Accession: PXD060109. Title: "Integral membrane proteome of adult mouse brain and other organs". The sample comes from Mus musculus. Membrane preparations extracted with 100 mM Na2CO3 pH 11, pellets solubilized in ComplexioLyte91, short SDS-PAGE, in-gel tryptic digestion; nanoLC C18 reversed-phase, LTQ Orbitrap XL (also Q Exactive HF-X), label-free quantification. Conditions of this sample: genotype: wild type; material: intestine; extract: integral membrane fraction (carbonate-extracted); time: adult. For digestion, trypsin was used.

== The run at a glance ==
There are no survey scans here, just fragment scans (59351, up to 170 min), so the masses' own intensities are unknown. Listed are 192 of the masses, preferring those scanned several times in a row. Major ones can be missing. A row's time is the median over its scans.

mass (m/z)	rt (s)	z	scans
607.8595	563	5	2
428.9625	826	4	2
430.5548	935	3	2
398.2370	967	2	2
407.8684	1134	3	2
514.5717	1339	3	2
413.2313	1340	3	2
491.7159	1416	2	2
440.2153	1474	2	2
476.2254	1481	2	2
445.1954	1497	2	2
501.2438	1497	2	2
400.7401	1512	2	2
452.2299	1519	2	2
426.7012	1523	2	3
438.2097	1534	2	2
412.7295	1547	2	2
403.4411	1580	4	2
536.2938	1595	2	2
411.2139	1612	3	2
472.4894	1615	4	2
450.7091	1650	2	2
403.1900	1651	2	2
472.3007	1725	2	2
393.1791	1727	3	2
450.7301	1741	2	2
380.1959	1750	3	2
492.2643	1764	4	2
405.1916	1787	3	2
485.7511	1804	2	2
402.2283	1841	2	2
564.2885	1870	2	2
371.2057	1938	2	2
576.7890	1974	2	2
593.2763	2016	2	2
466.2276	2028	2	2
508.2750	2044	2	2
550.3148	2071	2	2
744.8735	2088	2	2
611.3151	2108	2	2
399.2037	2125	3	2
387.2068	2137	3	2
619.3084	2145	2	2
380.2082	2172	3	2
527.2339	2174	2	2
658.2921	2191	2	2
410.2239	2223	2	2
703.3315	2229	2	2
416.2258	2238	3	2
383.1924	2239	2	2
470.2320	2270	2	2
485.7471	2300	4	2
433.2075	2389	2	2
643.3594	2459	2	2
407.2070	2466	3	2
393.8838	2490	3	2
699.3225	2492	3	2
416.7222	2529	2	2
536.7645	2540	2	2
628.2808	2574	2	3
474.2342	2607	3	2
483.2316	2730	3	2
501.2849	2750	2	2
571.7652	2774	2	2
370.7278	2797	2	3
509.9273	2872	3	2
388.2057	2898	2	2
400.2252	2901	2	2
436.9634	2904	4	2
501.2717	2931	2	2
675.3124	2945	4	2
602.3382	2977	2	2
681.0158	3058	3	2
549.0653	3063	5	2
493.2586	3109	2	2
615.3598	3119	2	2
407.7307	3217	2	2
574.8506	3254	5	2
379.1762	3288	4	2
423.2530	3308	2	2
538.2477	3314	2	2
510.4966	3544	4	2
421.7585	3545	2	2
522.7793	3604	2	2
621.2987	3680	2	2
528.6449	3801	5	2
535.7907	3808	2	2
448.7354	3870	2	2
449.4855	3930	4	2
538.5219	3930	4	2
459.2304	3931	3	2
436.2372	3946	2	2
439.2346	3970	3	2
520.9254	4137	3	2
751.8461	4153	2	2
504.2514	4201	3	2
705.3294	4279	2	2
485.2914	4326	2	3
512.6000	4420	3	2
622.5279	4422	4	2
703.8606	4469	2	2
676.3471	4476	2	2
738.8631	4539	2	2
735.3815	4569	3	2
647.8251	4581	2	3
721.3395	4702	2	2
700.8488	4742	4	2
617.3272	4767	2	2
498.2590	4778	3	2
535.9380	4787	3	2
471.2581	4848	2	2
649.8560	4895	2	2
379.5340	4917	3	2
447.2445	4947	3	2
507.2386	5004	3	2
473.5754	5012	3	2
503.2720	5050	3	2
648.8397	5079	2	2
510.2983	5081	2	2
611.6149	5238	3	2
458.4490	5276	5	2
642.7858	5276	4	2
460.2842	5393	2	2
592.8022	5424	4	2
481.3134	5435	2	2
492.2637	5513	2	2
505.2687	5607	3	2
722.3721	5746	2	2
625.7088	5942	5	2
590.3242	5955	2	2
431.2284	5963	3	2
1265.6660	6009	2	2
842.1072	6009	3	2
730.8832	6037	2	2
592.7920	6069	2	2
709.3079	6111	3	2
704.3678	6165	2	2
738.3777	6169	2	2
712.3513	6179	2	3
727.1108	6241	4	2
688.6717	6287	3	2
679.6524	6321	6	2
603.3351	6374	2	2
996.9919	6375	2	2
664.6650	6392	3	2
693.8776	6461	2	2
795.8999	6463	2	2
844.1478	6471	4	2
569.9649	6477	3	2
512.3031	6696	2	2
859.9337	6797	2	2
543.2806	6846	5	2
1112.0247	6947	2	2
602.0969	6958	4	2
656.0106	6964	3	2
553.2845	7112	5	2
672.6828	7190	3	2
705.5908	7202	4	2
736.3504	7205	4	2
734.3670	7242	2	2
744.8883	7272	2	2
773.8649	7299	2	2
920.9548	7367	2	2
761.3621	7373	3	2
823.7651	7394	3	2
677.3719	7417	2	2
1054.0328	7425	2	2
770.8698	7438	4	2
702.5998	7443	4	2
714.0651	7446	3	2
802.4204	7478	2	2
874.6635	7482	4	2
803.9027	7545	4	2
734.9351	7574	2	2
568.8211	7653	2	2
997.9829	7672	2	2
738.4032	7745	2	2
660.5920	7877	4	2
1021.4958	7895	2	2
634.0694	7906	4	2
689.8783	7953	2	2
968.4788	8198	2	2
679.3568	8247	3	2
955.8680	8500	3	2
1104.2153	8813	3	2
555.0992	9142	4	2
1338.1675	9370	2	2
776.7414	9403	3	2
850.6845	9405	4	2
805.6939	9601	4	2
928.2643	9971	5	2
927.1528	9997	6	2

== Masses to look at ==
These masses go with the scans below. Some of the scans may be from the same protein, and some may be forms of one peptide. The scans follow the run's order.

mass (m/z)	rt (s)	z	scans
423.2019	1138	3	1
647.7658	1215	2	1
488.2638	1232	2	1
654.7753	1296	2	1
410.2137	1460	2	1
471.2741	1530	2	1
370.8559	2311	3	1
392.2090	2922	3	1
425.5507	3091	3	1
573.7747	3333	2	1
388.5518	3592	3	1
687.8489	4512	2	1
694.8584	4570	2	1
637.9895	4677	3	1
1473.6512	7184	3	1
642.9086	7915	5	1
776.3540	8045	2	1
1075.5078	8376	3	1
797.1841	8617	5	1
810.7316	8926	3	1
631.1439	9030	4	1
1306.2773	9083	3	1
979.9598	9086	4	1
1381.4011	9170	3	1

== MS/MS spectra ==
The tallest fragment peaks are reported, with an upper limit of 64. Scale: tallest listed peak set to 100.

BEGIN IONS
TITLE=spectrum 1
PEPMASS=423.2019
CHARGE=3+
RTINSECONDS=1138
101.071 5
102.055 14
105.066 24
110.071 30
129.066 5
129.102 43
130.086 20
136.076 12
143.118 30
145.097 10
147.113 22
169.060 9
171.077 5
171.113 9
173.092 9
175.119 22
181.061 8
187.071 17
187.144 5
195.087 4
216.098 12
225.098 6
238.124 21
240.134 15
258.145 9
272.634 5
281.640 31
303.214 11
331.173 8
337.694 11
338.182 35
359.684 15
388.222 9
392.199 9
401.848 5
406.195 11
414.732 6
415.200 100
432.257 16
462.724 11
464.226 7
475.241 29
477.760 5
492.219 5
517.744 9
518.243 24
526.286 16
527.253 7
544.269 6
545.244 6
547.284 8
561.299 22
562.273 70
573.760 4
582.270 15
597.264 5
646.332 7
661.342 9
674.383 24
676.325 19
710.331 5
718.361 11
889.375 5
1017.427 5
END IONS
Peptide: SQQAEREYEK
Confidence: strong, 90%
Protein: Plexin-B2 (Plxnb2, B2RXS4)
Marked peaks:
y1+ 147.113
y7++ 462.724
b2+ 216.098
b4+ 415.200
y1-H2O+ 129.102
y1-NH3+ 130.086
y2-H2O+ 258.145
y8-H2O++ 517.744
y8-NH3++ 518.243
y9-NH3++ 582.270
b7-H2O++ 406.195
imm Q 101.071
imm E 102.055
imm Y 136.076

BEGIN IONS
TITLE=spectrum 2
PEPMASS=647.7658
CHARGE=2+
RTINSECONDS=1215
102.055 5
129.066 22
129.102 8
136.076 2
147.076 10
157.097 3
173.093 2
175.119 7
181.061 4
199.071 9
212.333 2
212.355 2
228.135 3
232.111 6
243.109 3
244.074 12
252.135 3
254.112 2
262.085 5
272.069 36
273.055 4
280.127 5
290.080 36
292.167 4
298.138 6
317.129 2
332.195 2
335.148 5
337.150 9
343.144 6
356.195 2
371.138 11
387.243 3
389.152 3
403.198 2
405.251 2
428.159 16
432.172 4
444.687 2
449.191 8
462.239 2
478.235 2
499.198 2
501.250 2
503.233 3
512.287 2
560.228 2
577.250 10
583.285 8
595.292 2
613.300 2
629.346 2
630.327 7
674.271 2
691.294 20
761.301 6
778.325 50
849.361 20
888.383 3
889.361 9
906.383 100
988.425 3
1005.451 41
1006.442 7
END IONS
Peptide: EC(+57.02)VGASNQNC(+57.02)R
Confidence: very strong, 99%
Protein: Acetyl-coenzyme A transporter 1 (Slc33a1, Q99J27)
Marked peaks:
y1+ 175.119
y2+ 335.148
y3+ 449.191
y4+ 577.250
y5+ 691.294
y6+ 778.325
y7+ 849.361
y8+ 906.383
y9+ 1005.451
y9++ 503.233
b2+ 290.080
b3+ 389.152
y4-NH3+ 560.228
y5-NH3+ 674.271
y6-NH3+ 761.301
y8-NH3+ 889.361
y8-H2O++ 444.687
y9-NH3+ 988.425
b2-H2O+ 272.069
b3-H2O+ 371.138
b4-H2O+ 428.159
b5-H2O+ 499.198
a1+ 102.055
a2+ 262.085
int(GA) 129.066
int(VG-CO) 129.102
int(VG) 157.097
int(VGA) 228.135
int(NQ) 243.109
int(C(+57.02)VG) 317.129

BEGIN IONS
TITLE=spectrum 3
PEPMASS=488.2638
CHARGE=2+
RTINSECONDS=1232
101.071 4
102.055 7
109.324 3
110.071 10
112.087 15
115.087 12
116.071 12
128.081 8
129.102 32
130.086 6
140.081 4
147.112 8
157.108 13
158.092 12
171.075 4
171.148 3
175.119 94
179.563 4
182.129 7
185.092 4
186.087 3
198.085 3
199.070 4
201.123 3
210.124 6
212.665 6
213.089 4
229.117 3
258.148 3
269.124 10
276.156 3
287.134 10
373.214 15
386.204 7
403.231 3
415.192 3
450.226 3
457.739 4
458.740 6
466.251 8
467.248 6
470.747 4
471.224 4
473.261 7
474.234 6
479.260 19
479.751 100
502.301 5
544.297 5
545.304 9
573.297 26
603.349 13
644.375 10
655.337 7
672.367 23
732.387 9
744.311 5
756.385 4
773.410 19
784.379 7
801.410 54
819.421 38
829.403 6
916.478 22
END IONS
Peptide: RSETVVER
Confidence: very strong, 99%
Protein: Plexin-B2 (Plxnb2, B2RXS4)
Marked peaks:
y1+ 175.119
y3+ 403.231
y4+ 502.301
y5+ 603.349
y6+ 732.387
y7+ 819.421
b4+ 474.234
b5+ 573.297
b6+ 672.367
b7+ 801.410
y1-H2O+ 157.108
y1-NH3+ 158.092
y2-NH3+ 287.134
y3-NH3+ 386.204
b6-NH3+ 655.337
b7-NH3+ 784.379
a5+ 545.304
a6+ 644.375
a7+ 773.410
precursor-H2O++ 479.260
precursor-NH3++ 479.751
int(TV) 201.123
int(VE) 229.117
imm E 102.055
imm R-NH3 112.087

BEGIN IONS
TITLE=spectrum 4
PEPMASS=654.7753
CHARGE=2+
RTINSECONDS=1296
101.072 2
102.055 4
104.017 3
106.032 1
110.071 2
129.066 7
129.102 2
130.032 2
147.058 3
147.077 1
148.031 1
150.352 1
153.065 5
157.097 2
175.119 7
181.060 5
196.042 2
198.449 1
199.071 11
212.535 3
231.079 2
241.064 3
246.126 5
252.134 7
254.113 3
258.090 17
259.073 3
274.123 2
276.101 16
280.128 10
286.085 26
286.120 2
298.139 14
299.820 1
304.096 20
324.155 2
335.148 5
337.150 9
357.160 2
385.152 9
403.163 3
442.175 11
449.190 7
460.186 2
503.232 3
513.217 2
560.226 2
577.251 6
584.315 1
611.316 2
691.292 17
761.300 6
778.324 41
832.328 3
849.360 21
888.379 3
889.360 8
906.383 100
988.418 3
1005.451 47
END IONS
Relative to scan 2, this peptide measures about 14.02 Da heavier. Recurring here: that scan's y3+, y4+, y5+, y6+, y7+, y8+, y9+ and y9++. Moved by the same mass: scan 2's b2+ to 304.096, b3+ to 403.163.
Peptide: E(+14.02)C(+57.02)VGASNQNC(+57.02)R
Confidence: strong, 90%
Protein: Acetyl-coenzyme A transporter 1 (Slc33a1, Q99J27)
Marked peaks:
y1+ 175.119
y2+ 335.148
y3+ 449.190
y4+ 577.251
y5+ 691.292
y6+ 778.324
y7+ 849.360
y8+ 906.383
y9+ 1005.451
y9++ 503.232
b2+ 304.096
b3+ 403.163
b4+ 460.186
y4-NH3+ 560.226
y6-NH3+ 761.300
y7-NH3+ 832.328
y8-H2O+ 888.379
y8-NH3+ 889.360
y9-NH3+ 988.418
b2-H2O+ 286.085
b3-H2O+ 385.152
b4-H2O+ 442.175
a2+ 276.101
int(GA) 129.066
int(VG-CO) 129.102
int(VG) 157.097
imm Q 101.072

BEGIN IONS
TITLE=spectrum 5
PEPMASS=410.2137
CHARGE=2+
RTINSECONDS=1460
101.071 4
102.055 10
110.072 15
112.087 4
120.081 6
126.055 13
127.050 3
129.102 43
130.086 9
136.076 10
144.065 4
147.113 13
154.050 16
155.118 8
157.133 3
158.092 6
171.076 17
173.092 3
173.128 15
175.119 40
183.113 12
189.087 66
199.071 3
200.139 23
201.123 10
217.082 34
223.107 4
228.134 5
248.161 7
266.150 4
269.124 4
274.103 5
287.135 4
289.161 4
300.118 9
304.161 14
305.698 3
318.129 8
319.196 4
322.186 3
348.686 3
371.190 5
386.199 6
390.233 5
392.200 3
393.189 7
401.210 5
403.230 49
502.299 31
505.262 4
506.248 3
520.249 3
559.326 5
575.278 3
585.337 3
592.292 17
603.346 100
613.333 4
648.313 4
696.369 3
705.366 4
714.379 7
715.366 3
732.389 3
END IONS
Relative to scan 3, this peptide measures about 156.10 Da lighter. The peaks in common include that scan's y1+, y3+, y4+, y5+ and y6+. Shifted by that mass: that scan's b4+ to 318.129 (b3+ here).
Peptide: SETVVER
Confidence: very strong, 99%
Protein: Plexin-B2 (Plxnb2, B2RXS4)
Marked peaks:
y1+ 175.119
y2+ 304.161
y3+ 403.230
y4+ 502.299
y5+ 603.346
y6+ 732.389
b2+ 217.082
b3+ 318.129
y1-NH3+ 158.092
y2-NH3+ 287.135
y3-NH3+ 386.199
y5-H2O+ 585.337
y6-H2O+ 714.379
y6-NH3+ 715.366
b2-H2O+ 199.071
b3-H2O+ 300.118
a2+ 189.087
precursor-H2O++ 401.210
int(TV-CO) 173.128
int(TV-H2O) 183.113
int(TV) 201.123
imm E 102.055
imm R-NH3 112.087

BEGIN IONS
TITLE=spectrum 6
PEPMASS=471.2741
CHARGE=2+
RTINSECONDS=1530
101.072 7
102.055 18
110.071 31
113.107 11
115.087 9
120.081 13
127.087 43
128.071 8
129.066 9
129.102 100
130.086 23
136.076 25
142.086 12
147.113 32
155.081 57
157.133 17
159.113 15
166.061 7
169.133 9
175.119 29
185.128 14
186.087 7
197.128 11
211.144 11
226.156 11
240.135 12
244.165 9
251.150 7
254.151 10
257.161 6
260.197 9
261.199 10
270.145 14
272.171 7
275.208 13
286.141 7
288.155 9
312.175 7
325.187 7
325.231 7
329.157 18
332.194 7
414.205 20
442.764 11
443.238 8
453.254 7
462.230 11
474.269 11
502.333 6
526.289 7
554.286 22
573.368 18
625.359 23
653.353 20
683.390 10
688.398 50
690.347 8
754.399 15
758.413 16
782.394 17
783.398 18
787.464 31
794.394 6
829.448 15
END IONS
Peptide: GPVDAVQKK
Confidence: very strong, 99%
Protein: Plexin-B2 (Plxnb2, B2RXS4)
Marked peaks:
y1+ 147.113
y2+ 275.208
y4+ 502.333
y5+ 573.368
y6+ 688.398
y7+ 787.464
y8++ 442.764
b2+ 155.081
b3+ 254.151
y1-H2O+ 129.102
y1-NH3+ 130.086
a2+ 127.087
a3+ 226.156
int(VDA) 286.141
imm Q 101.072

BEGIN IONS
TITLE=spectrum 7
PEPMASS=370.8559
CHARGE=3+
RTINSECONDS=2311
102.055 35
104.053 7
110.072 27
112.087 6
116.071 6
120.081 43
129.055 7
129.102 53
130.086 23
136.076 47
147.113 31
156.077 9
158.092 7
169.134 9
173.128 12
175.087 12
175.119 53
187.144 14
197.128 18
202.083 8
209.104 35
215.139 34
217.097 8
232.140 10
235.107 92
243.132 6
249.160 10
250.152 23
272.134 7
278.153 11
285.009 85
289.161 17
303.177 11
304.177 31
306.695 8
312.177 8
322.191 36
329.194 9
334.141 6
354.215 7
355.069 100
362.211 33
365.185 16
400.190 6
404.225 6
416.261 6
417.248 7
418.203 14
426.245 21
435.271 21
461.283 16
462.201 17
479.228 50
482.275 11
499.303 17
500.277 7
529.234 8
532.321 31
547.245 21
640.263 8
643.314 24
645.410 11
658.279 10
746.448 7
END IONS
Peptide: HALLEEENR
Confidence: very strong, 99%
Protein: Plexin-B2 (Plxnb2, B2RXS4)
Marked peaks:
y1+ 175.119
y2+ 289.161
y3+ 418.203
y4+ 547.245
b2+ 209.104
b3+ 322.191
b4+ 435.271
y1-NH3+ 158.092
y2-NH3+ 272.134
y3-H2O+ 400.190
y4-H2O+ 529.234
y5-H2O+ 658.279
b3-H2O+ 304.177
precursor-NH3+++ 365.185
imm E 102.055
imm H 110.072
imm R-NH3 112.087

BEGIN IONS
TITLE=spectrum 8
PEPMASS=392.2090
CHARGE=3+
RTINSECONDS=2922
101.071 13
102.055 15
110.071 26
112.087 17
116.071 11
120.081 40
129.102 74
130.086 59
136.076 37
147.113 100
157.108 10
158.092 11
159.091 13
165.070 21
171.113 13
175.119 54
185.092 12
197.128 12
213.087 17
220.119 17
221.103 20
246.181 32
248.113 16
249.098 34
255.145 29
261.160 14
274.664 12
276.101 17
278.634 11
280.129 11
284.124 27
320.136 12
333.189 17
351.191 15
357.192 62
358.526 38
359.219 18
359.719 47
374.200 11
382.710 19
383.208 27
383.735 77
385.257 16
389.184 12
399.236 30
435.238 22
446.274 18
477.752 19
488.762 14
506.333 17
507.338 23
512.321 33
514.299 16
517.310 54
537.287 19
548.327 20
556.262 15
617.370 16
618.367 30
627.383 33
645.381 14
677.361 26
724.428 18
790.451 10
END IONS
Peptide: TPDAIELC(+57.02)KK
Confidence: very strong, 99%
Protein: Acetyl-coenzyme A transporter 1 (Slc33a1, Q99J27)
Marked peaks:
y1+ 147.113
y3+ 435.238
y4+ 548.327
y4++ 274.664
y5+ 677.361
y6+ 790.451
y8++ 488.762
y9++ 537.287
y9+++ 358.526
y1-H2O+ 129.102
y1-NH3+ 130.086
a2+ 171.113
imm E 102.055

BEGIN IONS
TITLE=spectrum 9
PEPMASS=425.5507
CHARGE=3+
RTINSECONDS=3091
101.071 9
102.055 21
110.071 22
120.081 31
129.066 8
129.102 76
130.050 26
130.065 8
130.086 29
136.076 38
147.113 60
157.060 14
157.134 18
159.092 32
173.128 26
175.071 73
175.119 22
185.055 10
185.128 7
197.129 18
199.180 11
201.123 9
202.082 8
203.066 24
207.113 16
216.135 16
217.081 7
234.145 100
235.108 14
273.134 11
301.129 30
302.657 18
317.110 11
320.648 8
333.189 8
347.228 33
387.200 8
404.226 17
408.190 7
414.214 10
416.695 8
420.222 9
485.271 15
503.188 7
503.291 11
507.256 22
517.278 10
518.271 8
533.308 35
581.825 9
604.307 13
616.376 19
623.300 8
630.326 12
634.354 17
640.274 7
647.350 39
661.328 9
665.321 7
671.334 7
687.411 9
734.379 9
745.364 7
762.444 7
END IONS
Peptide: KLQDEGPSSWK
Confidence: very strong, 99%
Protein: Acetyl-coenzyme A transporter 1 (Slc33a1, Q99J27)
Marked peaks:
y1+ 147.113
y2+ 333.189
y3+ 420.222
y4+ 507.256
y5+ 604.307
y5++ 302.657
y6+ 661.328
b4+ 485.271
b6+ 671.334
y1-H2O+ 129.102
y1-NH3+ 130.086
imm Q 101.071
imm E 102.055
imm W 159.092

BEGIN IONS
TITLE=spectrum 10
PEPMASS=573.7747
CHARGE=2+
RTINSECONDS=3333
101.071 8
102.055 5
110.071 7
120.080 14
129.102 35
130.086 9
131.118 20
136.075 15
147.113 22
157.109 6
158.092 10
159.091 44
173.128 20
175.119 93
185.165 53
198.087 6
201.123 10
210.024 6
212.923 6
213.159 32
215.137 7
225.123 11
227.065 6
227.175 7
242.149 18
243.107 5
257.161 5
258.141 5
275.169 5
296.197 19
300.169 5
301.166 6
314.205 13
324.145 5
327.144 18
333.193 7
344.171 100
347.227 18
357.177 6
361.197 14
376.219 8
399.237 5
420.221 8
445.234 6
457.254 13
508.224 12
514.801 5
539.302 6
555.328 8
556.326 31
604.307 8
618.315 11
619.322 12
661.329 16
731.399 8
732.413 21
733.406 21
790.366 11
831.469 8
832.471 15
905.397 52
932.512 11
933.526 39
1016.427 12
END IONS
Compared with scan 9, the neutral mass is about 128.10 Da lighter. Recurring here: scan 9's y1+, y2+, y3+, y5+ and y6+. Moved by the same mass: that scan's b4+ to 357.177 (b3+ here).
Peptide: LQDEGPSSWK
Confidence: very strong, 99%
Protein: Acetyl-coenzyme A transporter 1 (Slc33a1, Q99J27)
Marked peaks:
y1+ 147.113
y2+ 333.193
y3+ 420.221
y5+ 604.307
y6+ 661.329
y7+ 790.366
y8+ 905.397
b2+ 242.149
b3+ 357.177
y1-H2O+ 129.102
y1-NH3+ 130.086
y9-NH3+ 1016.427
y9-H2O++ 508.224
b2-NH3+ 225.123
imm Q 101.071
imm E 102.055
imm W 159.091
Probably mixed in: VLTVINQTQK (2+), giving b2+ 213.159, y2+ 275.169, b3+ 314.205, y3+ 376.219, y5+ 618.315, y6+ 731.399

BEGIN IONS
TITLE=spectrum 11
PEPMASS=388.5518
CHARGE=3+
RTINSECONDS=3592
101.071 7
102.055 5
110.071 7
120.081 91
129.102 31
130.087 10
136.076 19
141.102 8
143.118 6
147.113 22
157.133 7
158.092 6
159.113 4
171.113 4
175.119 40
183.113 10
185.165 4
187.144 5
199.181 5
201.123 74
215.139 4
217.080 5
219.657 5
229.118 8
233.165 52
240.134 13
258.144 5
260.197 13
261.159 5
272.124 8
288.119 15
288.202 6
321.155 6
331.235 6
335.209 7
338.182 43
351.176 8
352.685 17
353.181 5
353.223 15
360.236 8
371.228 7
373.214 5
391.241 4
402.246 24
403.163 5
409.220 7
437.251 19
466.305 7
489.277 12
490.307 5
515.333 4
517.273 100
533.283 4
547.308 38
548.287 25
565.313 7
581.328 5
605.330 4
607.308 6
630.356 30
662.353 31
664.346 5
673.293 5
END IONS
Peptide: EKIIDQVYR
Confidence: very strong, 99%
Protein: Plexin-B2 (Plxnb2, B2RXS4)
Marked peaks:
y1+ 175.119
y2+ 338.182
y3+ 437.251
y4+ 565.313
b2+ 258.144
b3+ 371.228
y1-NH3+ 158.092
y2-NH3+ 321.155
y4-NH3+ 548.287
b2-H2O+ 240.134
b4-H2O+ 466.305
b5-H2O+ 581.328
a1+ 102.055
imm Q 101.071
imm Y 136.076

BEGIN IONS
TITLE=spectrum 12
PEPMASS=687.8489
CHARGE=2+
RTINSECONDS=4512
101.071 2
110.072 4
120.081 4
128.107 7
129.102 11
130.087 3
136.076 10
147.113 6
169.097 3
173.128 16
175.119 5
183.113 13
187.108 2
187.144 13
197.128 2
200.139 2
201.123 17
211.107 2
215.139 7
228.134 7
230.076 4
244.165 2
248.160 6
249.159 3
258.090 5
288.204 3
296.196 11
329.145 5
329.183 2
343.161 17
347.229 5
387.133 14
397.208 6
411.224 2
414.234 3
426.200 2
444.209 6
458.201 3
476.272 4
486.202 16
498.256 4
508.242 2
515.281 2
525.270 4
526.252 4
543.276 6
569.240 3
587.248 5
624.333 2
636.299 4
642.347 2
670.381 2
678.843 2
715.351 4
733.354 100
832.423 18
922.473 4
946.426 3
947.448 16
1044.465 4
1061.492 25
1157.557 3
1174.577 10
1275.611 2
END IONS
Peptide: VTLNDVPC(+57.02)EVTK
Confidence: very strong, 99%
Protein: Plexin-B2 (Plxnb2, B2RXS4)
Marked peaks:
y1+ 147.113
y2+ 248.160
y3+ 347.229
y4+ 476.272
y5+ 636.299
y6+ 733.354
y7+ 832.423
y8+ 947.448
y9+ 1061.492
y10+ 1174.577
b2+ 201.123
b5+ 543.276
b6+ 642.347
y1-H2O+ 129.102
y1-NH3+ 130.087
y9-NH3+ 1044.465
y10-NH3+ 1157.557
b2-H2O+ 183.113
b3-H2O+ 296.196
b4-NH3+ 411.224
b5-H2O+ 525.270
b5-NH3+ 526.252
b6-H2O+ 624.333
a2+ 173.128
a5+ 515.281
precursor-H2O++ 678.843
int(TL-CO) 187.144
int(VP) 197.128
int(LN-CO) 200.139
int(TL) 215.139
int(LN) 228.134
int(ND) 230.076
int(PC(+57.02)) 258.090
int(NDV) 329.145
int(TLN) 329.183
int(LND) 343.161
int(PC(+57.02)E) 387.133
int(NDVP) 426.200
int(TLND) 444.209
int(VPC(+57.02)E) 486.202
int(PC(+57.02)EVT) 587.248

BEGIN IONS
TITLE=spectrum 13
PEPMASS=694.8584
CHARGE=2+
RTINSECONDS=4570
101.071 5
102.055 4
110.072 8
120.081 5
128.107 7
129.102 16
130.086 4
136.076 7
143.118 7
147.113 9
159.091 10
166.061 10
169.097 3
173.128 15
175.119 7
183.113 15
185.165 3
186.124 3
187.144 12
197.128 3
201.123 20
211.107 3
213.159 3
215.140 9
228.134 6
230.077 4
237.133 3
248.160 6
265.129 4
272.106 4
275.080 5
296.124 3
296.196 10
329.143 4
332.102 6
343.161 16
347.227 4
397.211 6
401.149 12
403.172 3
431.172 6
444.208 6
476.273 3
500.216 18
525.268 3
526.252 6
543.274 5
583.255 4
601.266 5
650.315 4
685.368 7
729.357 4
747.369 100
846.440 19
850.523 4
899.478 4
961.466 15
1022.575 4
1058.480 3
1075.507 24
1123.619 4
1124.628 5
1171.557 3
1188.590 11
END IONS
Compared with scan 12, this peptide measures about 14.02 Da heavier. Recurring here: scan 12's b2+, b5+, y1+, y2+, y3+ and y4+. Moved by the same mass: scan 12's y5+ to 650.315, y6+ to 747.369, y7+ to 846.440, y8+ to 961.466, y9+ to 1075.507.
Peptide: VTLNDVPC(+71.04)EVTK
Confidence: strong, 90%
Protein: Plexin-B2 (Plxnb2, B2RXS4)
Marked peaks:
y1+ 147.113
y2+ 248.160
y3+ 347.227
y4+ 476.273
y5+ 650.315
y6+ 747.369
y7+ 846.440
y8+ 961.466
y9+ 1075.507
y10+ 1188.590
b2+ 201.123
b5+ 543.274
y1-H2O+ 129.102
y1-NH3+ 130.086
y6-H2O+ 729.357
y9-NH3+ 1058.480
y10-NH3+ 1171.557
b2-H2O+ 183.113
b3-H2O+ 296.196
b5-H2O+ 525.268
b5-NH3+ 526.252
a2+ 173.128
int(TL-CO) 187.144
int(VP) 197.128
int(TL) 215.140
int(LN) 228.134
int(ND) 230.077
int(PC(+71.04)) 272.106
int(NDV) 329.143
int(LND) 343.161
int(PC(+71.04)E) 401.149
int(TLND) 444.208
int(VPC(+71.04)E) 500.216
int(PC(+71.04)EVT) 601.266
imm E 102.055

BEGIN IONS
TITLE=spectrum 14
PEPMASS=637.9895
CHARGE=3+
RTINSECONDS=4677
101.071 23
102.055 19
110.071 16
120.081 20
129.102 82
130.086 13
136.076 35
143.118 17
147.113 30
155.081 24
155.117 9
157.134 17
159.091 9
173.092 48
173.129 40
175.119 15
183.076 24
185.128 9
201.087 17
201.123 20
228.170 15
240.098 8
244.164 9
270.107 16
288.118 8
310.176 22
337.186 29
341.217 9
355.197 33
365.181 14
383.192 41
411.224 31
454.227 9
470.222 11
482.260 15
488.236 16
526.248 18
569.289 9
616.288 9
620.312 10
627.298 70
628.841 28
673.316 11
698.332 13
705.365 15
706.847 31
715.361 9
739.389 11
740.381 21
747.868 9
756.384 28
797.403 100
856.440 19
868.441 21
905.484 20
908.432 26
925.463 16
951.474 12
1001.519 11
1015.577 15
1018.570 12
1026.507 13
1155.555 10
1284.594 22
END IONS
Peptide: EASIVKEETQGITDTYK
Confidence: very strong, 99%
Protein: Acetyl-coenzyme A transporter 1 (Slc33a1, Q99J27)
Marked peaks:
y1+ 147.113
y2+ 310.176
y3+ 411.224
y4+ 526.248
y5+ 627.298
y6+ 740.381
y7+ 797.403
y8+ 925.463
y9+ 1026.507
y10+ 1155.555
y11+ 1284.594
y12++ 706.847
y13++ 756.384
y15++ 856.440
b2+ 201.087
b3+ 288.118
y1-H2O+ 129.102
y1-NH3+ 130.086
y8-NH3+ 908.432
y8-H2O++ 454.227
y12-NH3++ 698.332
y13-NH3++ 747.868
b2-H2O+ 183.076
b3-H2O+ 270.107
b4-H2O+ 383.192
b5-H2O+ 482.260
b8-H2O+ 868.441
a1+ 102.055
a2+ 173.092
int(SI-CO) 173.129
int(SI) 201.123
int(VK) 228.170
int(KEET) 488.236
imm Q 101.071
imm Y 136.076

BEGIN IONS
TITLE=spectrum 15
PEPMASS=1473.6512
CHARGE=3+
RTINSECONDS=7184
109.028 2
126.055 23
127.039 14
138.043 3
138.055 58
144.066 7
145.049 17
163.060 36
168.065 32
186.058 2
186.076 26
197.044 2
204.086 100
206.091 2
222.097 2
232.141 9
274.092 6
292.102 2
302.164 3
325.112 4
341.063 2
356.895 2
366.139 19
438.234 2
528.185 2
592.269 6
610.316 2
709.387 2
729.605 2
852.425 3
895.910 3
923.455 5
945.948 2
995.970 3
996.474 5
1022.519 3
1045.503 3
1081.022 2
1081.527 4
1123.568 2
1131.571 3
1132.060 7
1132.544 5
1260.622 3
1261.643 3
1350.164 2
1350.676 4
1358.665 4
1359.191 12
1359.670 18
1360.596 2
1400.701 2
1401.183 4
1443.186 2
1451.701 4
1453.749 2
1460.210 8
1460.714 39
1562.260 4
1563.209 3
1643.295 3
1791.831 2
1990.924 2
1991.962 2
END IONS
Peptide: GGLNLTAVTVTAENDHTVAFLGTSDGR, glycosylated (about 1703 Da of glycan, composition uncertain)
Confidence: strong, 90%
Protein: Plexin-B2 (Plxnb2, B2RXS4)
Marked peaks:
y2+ 232.141
y6+ 592.269
y8+ 852.425
y9+ 923.455
y10+ 1022.519
y11+ 1123.568
y12+ 1260.622
y17++ 895.910
y19+ 1990.924
y19++ 995.970
y20++ 1045.503
y21++ 1081.022
b5-NH3+ 438.234
b7-NH3+ 610.316
b8-NH3+ 709.387
HexNAc fragment oxonium 138.055
HexNAc fragment oxonium 144.066
HexNAc-2H2O oxonium 168.065
HexNAc-H2O oxonium 186.076
HexNAc oxonium 204.086
HexHexNAc oxonium 366.139
Hex2HexNAc oxonium 528.185
Y0++ 1358.665
Y1++ 1460.210
y19++ iso1 996.474
y21++ iso1 1081.527

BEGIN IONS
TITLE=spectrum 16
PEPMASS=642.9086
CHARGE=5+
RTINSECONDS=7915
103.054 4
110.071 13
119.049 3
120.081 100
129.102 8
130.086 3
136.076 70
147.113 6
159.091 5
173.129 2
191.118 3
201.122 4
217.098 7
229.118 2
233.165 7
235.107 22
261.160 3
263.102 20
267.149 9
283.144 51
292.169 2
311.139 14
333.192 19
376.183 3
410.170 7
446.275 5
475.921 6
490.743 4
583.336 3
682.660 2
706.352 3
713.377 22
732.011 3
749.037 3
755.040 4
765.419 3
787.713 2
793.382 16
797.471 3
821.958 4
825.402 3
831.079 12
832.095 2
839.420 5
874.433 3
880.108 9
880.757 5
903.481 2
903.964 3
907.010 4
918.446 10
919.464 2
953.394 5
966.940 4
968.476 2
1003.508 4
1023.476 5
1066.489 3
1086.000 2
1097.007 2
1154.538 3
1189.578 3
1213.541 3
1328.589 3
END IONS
Peptide: YFFDFLDEQAEKHDIRDEDTIHIWK
Confidence: very strong, 99%
Protein: Plexin-B2 (Plxnb2, B2RXS4)
Marked peaks:
y1+ 147.113
y2+ 333.192
y3+ 446.275
y4+ 583.336
y4++ 292.169
y6+ 797.471
y11++ 713.377
y11+++ 475.921
y13++ 839.420
y16++ 1003.508
y18+++ 755.040
y19++ 1189.578
y19+++ 793.382
y20+++ 831.079
y21+++ 880.108
y22+++ 918.446
b2+ 311.139
y1-H2O+ 129.102
y1-NH3+ 130.086
a2+ 283.144
int(LD-CO) 201.122
int(LD) 229.118
int(FL-CO) 233.165
int(FD-CO) 235.107
int(FL) 261.160
int(FD) 263.102
int(DFL) 376.183
int(FFD) 410.170
imm H 110.071
imm F 120.081
imm Y 136.076
imm W 159.091

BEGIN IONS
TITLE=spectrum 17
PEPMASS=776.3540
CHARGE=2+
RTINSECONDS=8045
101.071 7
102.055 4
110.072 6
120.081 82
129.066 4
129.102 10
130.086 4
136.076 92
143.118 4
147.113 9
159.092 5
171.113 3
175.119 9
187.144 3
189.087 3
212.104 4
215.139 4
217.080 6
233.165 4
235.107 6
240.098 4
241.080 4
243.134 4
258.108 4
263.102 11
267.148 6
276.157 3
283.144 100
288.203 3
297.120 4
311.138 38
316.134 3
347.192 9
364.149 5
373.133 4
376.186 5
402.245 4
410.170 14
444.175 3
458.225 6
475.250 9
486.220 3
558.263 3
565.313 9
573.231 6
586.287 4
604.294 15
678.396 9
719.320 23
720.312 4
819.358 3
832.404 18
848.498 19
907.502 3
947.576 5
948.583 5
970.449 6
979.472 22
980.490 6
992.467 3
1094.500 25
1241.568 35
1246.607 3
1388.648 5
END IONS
Peptide: YFFDFLDEQAEK
Confidence: very strong, 99%
Protein: Plexin-B2 (Plxnb2, B2RXS4)
Marked peaks:
y1+ 147.113
y2+ 276.157
y3+ 347.192
y4+ 475.250
y5+ 604.294
y6+ 719.320
y7+ 832.404
y8+ 979.472
y9+ 1094.500
y10+ 1241.568
y11+ 1388.648
b2+ 311.138
b4+ 573.231
y1-H2O+ 129.102
y1-NH3+ 130.086
y4-NH3+ 458.225
y5-H2O+ 586.287
a2+ 283.144
int(FD-CO) 235.107
int(EQ-H2O) 240.098
int(EQ) 258.108
int(FD) 263.102
int(DEQ) 373.133
int(DFL) 376.186
int(FFD) 410.170
int(DEQA) 444.175
int(LDEQ) 486.220
imm Q 101.071
imm E 102.055
imm F 120.081
imm Y 136.076

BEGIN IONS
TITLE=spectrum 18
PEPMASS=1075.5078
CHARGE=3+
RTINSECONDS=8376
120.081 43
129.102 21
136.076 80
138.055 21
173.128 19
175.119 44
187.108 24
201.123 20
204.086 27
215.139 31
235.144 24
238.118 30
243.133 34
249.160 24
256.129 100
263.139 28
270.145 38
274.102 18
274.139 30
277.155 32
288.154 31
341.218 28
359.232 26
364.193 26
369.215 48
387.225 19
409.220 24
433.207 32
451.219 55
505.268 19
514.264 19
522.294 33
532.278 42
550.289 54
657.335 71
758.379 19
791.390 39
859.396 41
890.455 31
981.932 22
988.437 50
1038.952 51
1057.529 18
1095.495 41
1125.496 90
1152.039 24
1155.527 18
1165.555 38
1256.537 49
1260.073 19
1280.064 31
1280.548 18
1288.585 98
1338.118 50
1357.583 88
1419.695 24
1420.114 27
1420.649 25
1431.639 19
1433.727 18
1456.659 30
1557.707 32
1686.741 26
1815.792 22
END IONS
Peptide: VSSLYVGSELLNFEETVTMHESDTFSFR
Confidence: very strong, 99%
Protein: Plexin-B2 (Plxnb2, B2RXS4)
Marked peaks:
y1+ 175.119
y3+ 409.220
y5+ 657.335
y7+ 859.396
y8+ 988.437
y9+ 1125.496
y10+ 1256.537
y11+ 1357.583
y12+ 1456.659
y13+ 1557.707
y14+ 1686.741
y15+ 1815.792
y16++ 981.932
y17++ 1038.952
y18++ 1095.495
y19++ 1152.039
y21++ 1260.073
y22++ 1288.585
y23++ 1338.118
b2+ 187.108
b3+ 274.139
b4+ 387.225
b5+ 550.289
y22-NH3++ 1280.064
b3-H2O+ 256.129
b4-H2O+ 369.215
b5-H2O+ 532.278
a4+ 359.232
a5+ 522.294
int(SL-CO) 173.128
int(SL) 201.123
int(EL-CO) 215.139
int(YV-CO) 235.144
int(EL) 243.133
int(LY-CO) 249.160
int(YV) 263.139
int(SSL-H2O) 270.145
int(GSE) 274.102
int(LY) 277.155
int(SSL) 288.154
int(LLN) 341.218
int(SSLY) 451.219
imm F 120.081
imm Y 136.076

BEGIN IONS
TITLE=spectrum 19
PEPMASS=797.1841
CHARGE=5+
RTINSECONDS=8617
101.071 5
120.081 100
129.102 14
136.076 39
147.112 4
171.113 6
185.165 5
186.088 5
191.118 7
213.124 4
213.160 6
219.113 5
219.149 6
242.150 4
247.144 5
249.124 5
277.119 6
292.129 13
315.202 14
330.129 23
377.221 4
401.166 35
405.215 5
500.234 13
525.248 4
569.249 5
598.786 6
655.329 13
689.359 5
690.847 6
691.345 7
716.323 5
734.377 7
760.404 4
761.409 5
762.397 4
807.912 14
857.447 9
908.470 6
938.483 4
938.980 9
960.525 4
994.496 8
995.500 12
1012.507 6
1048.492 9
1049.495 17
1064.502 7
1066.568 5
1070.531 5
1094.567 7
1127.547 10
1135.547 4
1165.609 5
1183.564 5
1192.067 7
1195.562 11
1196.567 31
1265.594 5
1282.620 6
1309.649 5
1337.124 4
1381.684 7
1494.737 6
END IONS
Peptide: AGYLSTNTQQFVAAFEDDFYVFFVFNHQDKHPAK
Confidence: strong, 90%
Protein: Plexin-B2 (Plxnb2, B2RXS4)
Marked peaks:
y1+ 147.112
y3+ 315.202
y12++ 734.377
y13++ 807.912
y14++ 857.447
y15++ 938.980
y16++ 1012.507
y18++ 1127.547
y19++ 1192.067
y20++ 1265.594
b3+ 292.129
b4+ 405.215
b10+ 1064.502
b13+ 1381.684
y1-H2O+ 129.102
a2+ 101.071
a4+ 377.221
int(VA) 171.113
int(AF-CO) 191.118
int(AF) 219.113
int(FV-CO) 219.149
int(VAA) 242.150
int(FV) 247.144
int(FE-CO) 249.124
int(FE) 277.119
imm F 120.081
imm Y 136.076

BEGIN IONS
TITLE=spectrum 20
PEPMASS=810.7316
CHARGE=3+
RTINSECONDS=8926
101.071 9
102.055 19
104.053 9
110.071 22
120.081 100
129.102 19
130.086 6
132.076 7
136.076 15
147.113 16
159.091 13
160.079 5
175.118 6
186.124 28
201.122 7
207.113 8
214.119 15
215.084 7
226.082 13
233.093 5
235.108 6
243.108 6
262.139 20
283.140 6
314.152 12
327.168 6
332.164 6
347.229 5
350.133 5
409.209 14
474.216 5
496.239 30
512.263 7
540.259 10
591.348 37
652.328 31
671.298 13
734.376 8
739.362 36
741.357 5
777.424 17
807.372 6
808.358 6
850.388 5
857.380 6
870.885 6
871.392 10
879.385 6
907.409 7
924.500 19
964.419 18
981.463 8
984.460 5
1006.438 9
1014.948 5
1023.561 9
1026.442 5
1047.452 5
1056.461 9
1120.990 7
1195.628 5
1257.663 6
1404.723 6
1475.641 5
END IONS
Peptide: NVSYTDQAFFSFVFWPFSLK
Confidence: very strong, 99%
Protein: Acetyl-coenzyme A transporter 1 (Slc33a1, Q99J27)
Marked peaks:
y1+ 147.113
y3+ 347.229
y5+ 591.348
y6+ 777.424
y7+ 924.500
y8+ 1023.561
y10+ 1257.663
y11+ 1404.723
b2+ 214.119
b7+ 808.358
b8+ 879.385
b9+ 1026.442
y1-H2O+ 129.102
y1-NH3+ 130.086
b3-H2O+ 283.140
a2+ 186.124
int(SL) 201.122
int(FS-CO) 207.113
int(FS) 235.108
imm Q 101.071
imm F 120.081
imm Y 136.076
imm W 159.091
Probably mixed in: MTVAHMWFDNQIHEADTTENQSGVSFDK (4+), giving b2+ 233.093, y2+ 262.139, b3+ 332.164, y3+ 409.209, y4+ 496.239, b5+ 540.259, y6+ 652.328, b6+ 671.298, y7+ 739.362, b7+ 857.380, y9+ 981.463

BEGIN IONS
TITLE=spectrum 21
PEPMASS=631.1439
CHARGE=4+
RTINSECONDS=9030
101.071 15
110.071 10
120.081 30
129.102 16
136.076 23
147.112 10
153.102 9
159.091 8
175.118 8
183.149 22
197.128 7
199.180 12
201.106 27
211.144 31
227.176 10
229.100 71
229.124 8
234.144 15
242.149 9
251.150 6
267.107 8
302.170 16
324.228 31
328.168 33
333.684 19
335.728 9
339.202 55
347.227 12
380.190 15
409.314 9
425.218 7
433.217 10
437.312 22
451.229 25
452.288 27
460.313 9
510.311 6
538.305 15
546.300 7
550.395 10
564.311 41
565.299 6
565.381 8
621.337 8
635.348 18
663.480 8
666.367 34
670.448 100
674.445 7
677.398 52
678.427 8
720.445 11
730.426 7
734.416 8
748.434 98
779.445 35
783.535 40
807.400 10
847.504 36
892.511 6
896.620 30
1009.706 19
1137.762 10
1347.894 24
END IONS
Peptide: EHLALLAVPMVPLQIILPLLISK
Confidence: very strong, 98%
Protein: Acetyl-coenzyme A transporter 1 (Slc33a1, Q99J27)
Marked peaks:
y1+ 147.112
y2+ 234.144
y3+ 347.227
y4+ 460.313
y6+ 670.448
y6++ 335.728
y7+ 783.535
y8+ 896.620
y9+ 1009.706
y10+ 1137.762
y12+ 1347.894
y12++ 674.445
b2+ 267.107
b3+ 380.190
b4+ 451.229
b5+ 564.311
b6+ 677.398
b6++ 339.202
b7+ 748.434
b8+ 847.504
b10++ 538.305
y1-H2O+ 129.102
b4-H2O+ 433.217
b5-H2O+ 546.300
b7-H2O+ 730.426
a7+ 720.445
int(PL-CO) 183.149
int(VP) 197.128
int(LL-CO) 199.180
int(PM-CO) 201.106
int(PL) 211.144
int(LL) 227.176
int(PM) 229.100
int(LQ) 242.149
int(HL) 251.150
int(ILP) 324.228
int(VPM) 328.168
int(PMVP) 425.218
int(IILP) 437.312
int(PLQI) 452.288
int(PMVPLQ) 666.367
imm Q 101.071
imm H 110.071

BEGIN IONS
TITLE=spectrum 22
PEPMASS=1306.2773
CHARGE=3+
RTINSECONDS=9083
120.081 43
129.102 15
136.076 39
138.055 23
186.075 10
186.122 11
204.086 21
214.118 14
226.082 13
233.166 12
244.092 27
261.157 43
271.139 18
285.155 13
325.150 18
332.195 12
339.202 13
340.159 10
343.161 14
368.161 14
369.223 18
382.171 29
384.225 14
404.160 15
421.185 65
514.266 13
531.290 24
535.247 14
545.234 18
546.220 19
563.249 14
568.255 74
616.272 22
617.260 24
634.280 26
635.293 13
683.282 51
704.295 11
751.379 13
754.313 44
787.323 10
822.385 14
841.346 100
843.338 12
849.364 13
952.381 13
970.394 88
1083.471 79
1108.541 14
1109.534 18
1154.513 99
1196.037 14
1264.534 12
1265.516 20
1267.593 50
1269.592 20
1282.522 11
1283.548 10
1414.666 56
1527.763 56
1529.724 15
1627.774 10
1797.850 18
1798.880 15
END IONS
Peptide: ENVGYASTC(+57.02)NSVGQTAGYFLGNVLFLALESADFC(+57.02)NK
Confidence: very strong, 99%
Protein: Acetyl-coenzyme A transporter 1 (Slc33a1, Q99J27)
Marked peaks:
y2+ 261.157
y3+ 421.185
y4+ 568.255
y5+ 683.282
y6+ 754.313
y7+ 841.346
y8+ 970.394
y9+ 1083.471
y10+ 1154.513
y11+ 1267.593
y12+ 1414.666
y13+ 1527.763
y16+ 1797.850
b2+ 244.092
b3+ 343.161
b5+ 563.249
b6+ 634.280
b12+ 1282.522
y1-H2O+ 129.102
y3-NH3+ 404.160
y8-H2O+ 952.381
b2-H2O+ 226.082
b3-H2O+ 325.150
b4-H2O+ 382.171
b5-H2O+ 545.234
b5-NH3+ 546.220
b6-H2O+ 616.272
b6-NH3+ 617.260
b7-NH3+ 704.295
b12-H2O+ 1264.534
b12-NH3+ 1265.516
a5+ 535.247
int(NV-CO) 186.122
int(NV) 214.118
int(NVG) 271.139
int(VGQ) 285.155
int(FLA) 332.195
int(GYF) 368.161
int(LGNV) 384.225
imm F 120.081
imm Y 136.076

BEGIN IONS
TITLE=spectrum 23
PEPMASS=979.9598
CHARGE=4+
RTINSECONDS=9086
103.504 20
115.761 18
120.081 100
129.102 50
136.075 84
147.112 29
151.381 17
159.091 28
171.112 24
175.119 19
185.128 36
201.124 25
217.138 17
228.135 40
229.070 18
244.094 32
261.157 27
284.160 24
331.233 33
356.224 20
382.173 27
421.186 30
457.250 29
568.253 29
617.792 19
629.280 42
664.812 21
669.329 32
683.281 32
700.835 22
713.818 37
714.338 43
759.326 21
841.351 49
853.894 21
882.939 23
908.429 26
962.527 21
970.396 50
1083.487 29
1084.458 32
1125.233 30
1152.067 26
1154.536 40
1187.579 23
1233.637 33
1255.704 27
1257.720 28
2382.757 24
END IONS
Same neutral mass as scan 22, in a different charge state and at about the same time. Recurring here: scan 22's y2+, y3+, y4+, y5+, y7+, y8+, y9+ and y10+.
Peptide: ENVGYASTC(+57.02)NSVGQTAGYFLGNVLFLALESADFC(+57.02)NK
Confidence: strong, 90%
Protein: Acetyl-coenzyme A transporter 1 (Slc33a1, Q99J27)
Marked peaks:
y1+ 147.112
y2+ 261.157
y3+ 421.186
y4+ 568.253
y5+ 683.281
y7+ 841.351
y8+ 970.396
y9+ 1083.487
y10+ 1154.536
b2+ 244.094
y1-H2O+ 129.102
b4-H2O+ 382.173
imm F 120.081
imm Y 136.075

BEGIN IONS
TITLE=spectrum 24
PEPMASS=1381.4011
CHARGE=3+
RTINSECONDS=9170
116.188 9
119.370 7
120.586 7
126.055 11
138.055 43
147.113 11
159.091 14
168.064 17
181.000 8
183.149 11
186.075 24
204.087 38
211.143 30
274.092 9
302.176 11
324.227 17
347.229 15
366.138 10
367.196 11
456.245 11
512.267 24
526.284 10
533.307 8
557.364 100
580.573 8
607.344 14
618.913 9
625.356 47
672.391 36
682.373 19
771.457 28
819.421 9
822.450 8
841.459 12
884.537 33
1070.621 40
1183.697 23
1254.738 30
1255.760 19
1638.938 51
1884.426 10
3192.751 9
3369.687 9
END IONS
Peptide: VSDPLIGGTYMTLLNTVSNLGGNWPSTVALWLVDPLTVK
Confidence: strong, 90%
Protein: Acetyl-coenzyme A transporter 1 (Slc33a1, Q99J27)
Marked peaks:
y1+ 147.113
y3+ 347.229
y5+ 557.364
y6+ 672.391
y7+ 771.457
y8+ 884.537
y9+ 1070.621
y10+ 1183.697
y11+ 1254.738
y15+ 1638.938
b5+ 512.267
b6+ 625.356
b7+ 682.373
b6-H2O+ 607.344
int(PL-CO) 183.149
int(PL) 211.143
int(PLI) 324.227
int(PSTVA) 456.245
imm W 159.091

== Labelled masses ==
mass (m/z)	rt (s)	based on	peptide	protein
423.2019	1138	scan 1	SQQAEREYEK	Plxnb2
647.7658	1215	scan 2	EC(+57.02)VGASNQNC(+57.02)R	Slc33a1
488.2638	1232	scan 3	RSETVVER	Plxnb2
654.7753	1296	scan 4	E(+14.02)C(+57.02)VGASNQNC(+57.02)R	Slc33a1
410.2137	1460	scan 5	SETVVER	Plxnb2
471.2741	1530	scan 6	GPVDAVQKK	Plxnb2
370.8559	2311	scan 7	HALLEEENR	Plxnb2
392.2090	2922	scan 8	TPDAIELC(+57.02)KK	Slc33a1
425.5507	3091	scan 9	KLQDEGPSSWK	Slc33a1
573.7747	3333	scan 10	LQDEGPSSWK	Slc33a1
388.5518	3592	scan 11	EKIIDQVYR	Plxnb2
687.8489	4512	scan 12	VTLNDVPC(+57.02)EVTK	Plxnb2
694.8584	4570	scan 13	VTLNDVPC(+71.04)EVTK	Plxnb2
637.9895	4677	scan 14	EASIVKEETQGITDTYK	Slc33a1
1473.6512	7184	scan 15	GGLNLTAVTVTAENDHTVAFLGTSDGR, glycosylated (about 1703 Da of glycan, composition uncertain)	Plxnb2
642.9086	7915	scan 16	YFFDFLDEQAEKHDIRDEDTIHIWK	Plxnb2
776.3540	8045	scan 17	YFFDFLDEQAEK	Plxnb2
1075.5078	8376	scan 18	VSSLYVGSELLNFEETVTMHESDTFSFR	Plxnb2
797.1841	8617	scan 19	AGYLSTNTQQFVAAFEDDFYVFFVFNHQDKHPAK	Plxnb2
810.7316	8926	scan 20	NVSYTDQAFFSFVFWPFSLK	Slc33a1
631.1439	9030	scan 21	EHLALLAVPMVPLQIILPLLISK	Slc33a1
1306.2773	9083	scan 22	ENVGYASTC(+57.02)NSVGQTAGYFLGNVLFLALESADFC(+57.02)NK	Slc33a1
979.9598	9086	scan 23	ENVGYASTC(+57.02)NSVGQTAGYFLGNVLFLALESADFC(+57.02)NK	Slc33a1
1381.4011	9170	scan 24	VSDPLIGGTYMTLLNTVSNLGGNWPSTVALWLVDPLTVK	Slc33a1

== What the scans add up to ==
- Scans 1, 3, 5, 6, 7, 11, 12, 13, 15, 16, 17, 18 and 19: 12 peptides of Plexin-B2 (Plxnb2, B2RXS4). These scans cover residues 208-241, 390-416, 699-726, 933-944, 1228-1237, 1396-1403, 1439-1447, 1496-1504, 1583-1591 and 1660-1684 of its 1842 residues.
- Scans 2, 4, 8, 9, 10, 14, 20, 21, 22, 23 and 24: 9 peptides of Acetyl-coenzyme A transporter 1 (Slc33a1, Q99J27). These scans cover residues 103-122, 208-243, 284-300, 344-366, 440-499 and 535-545 of its 550 residues.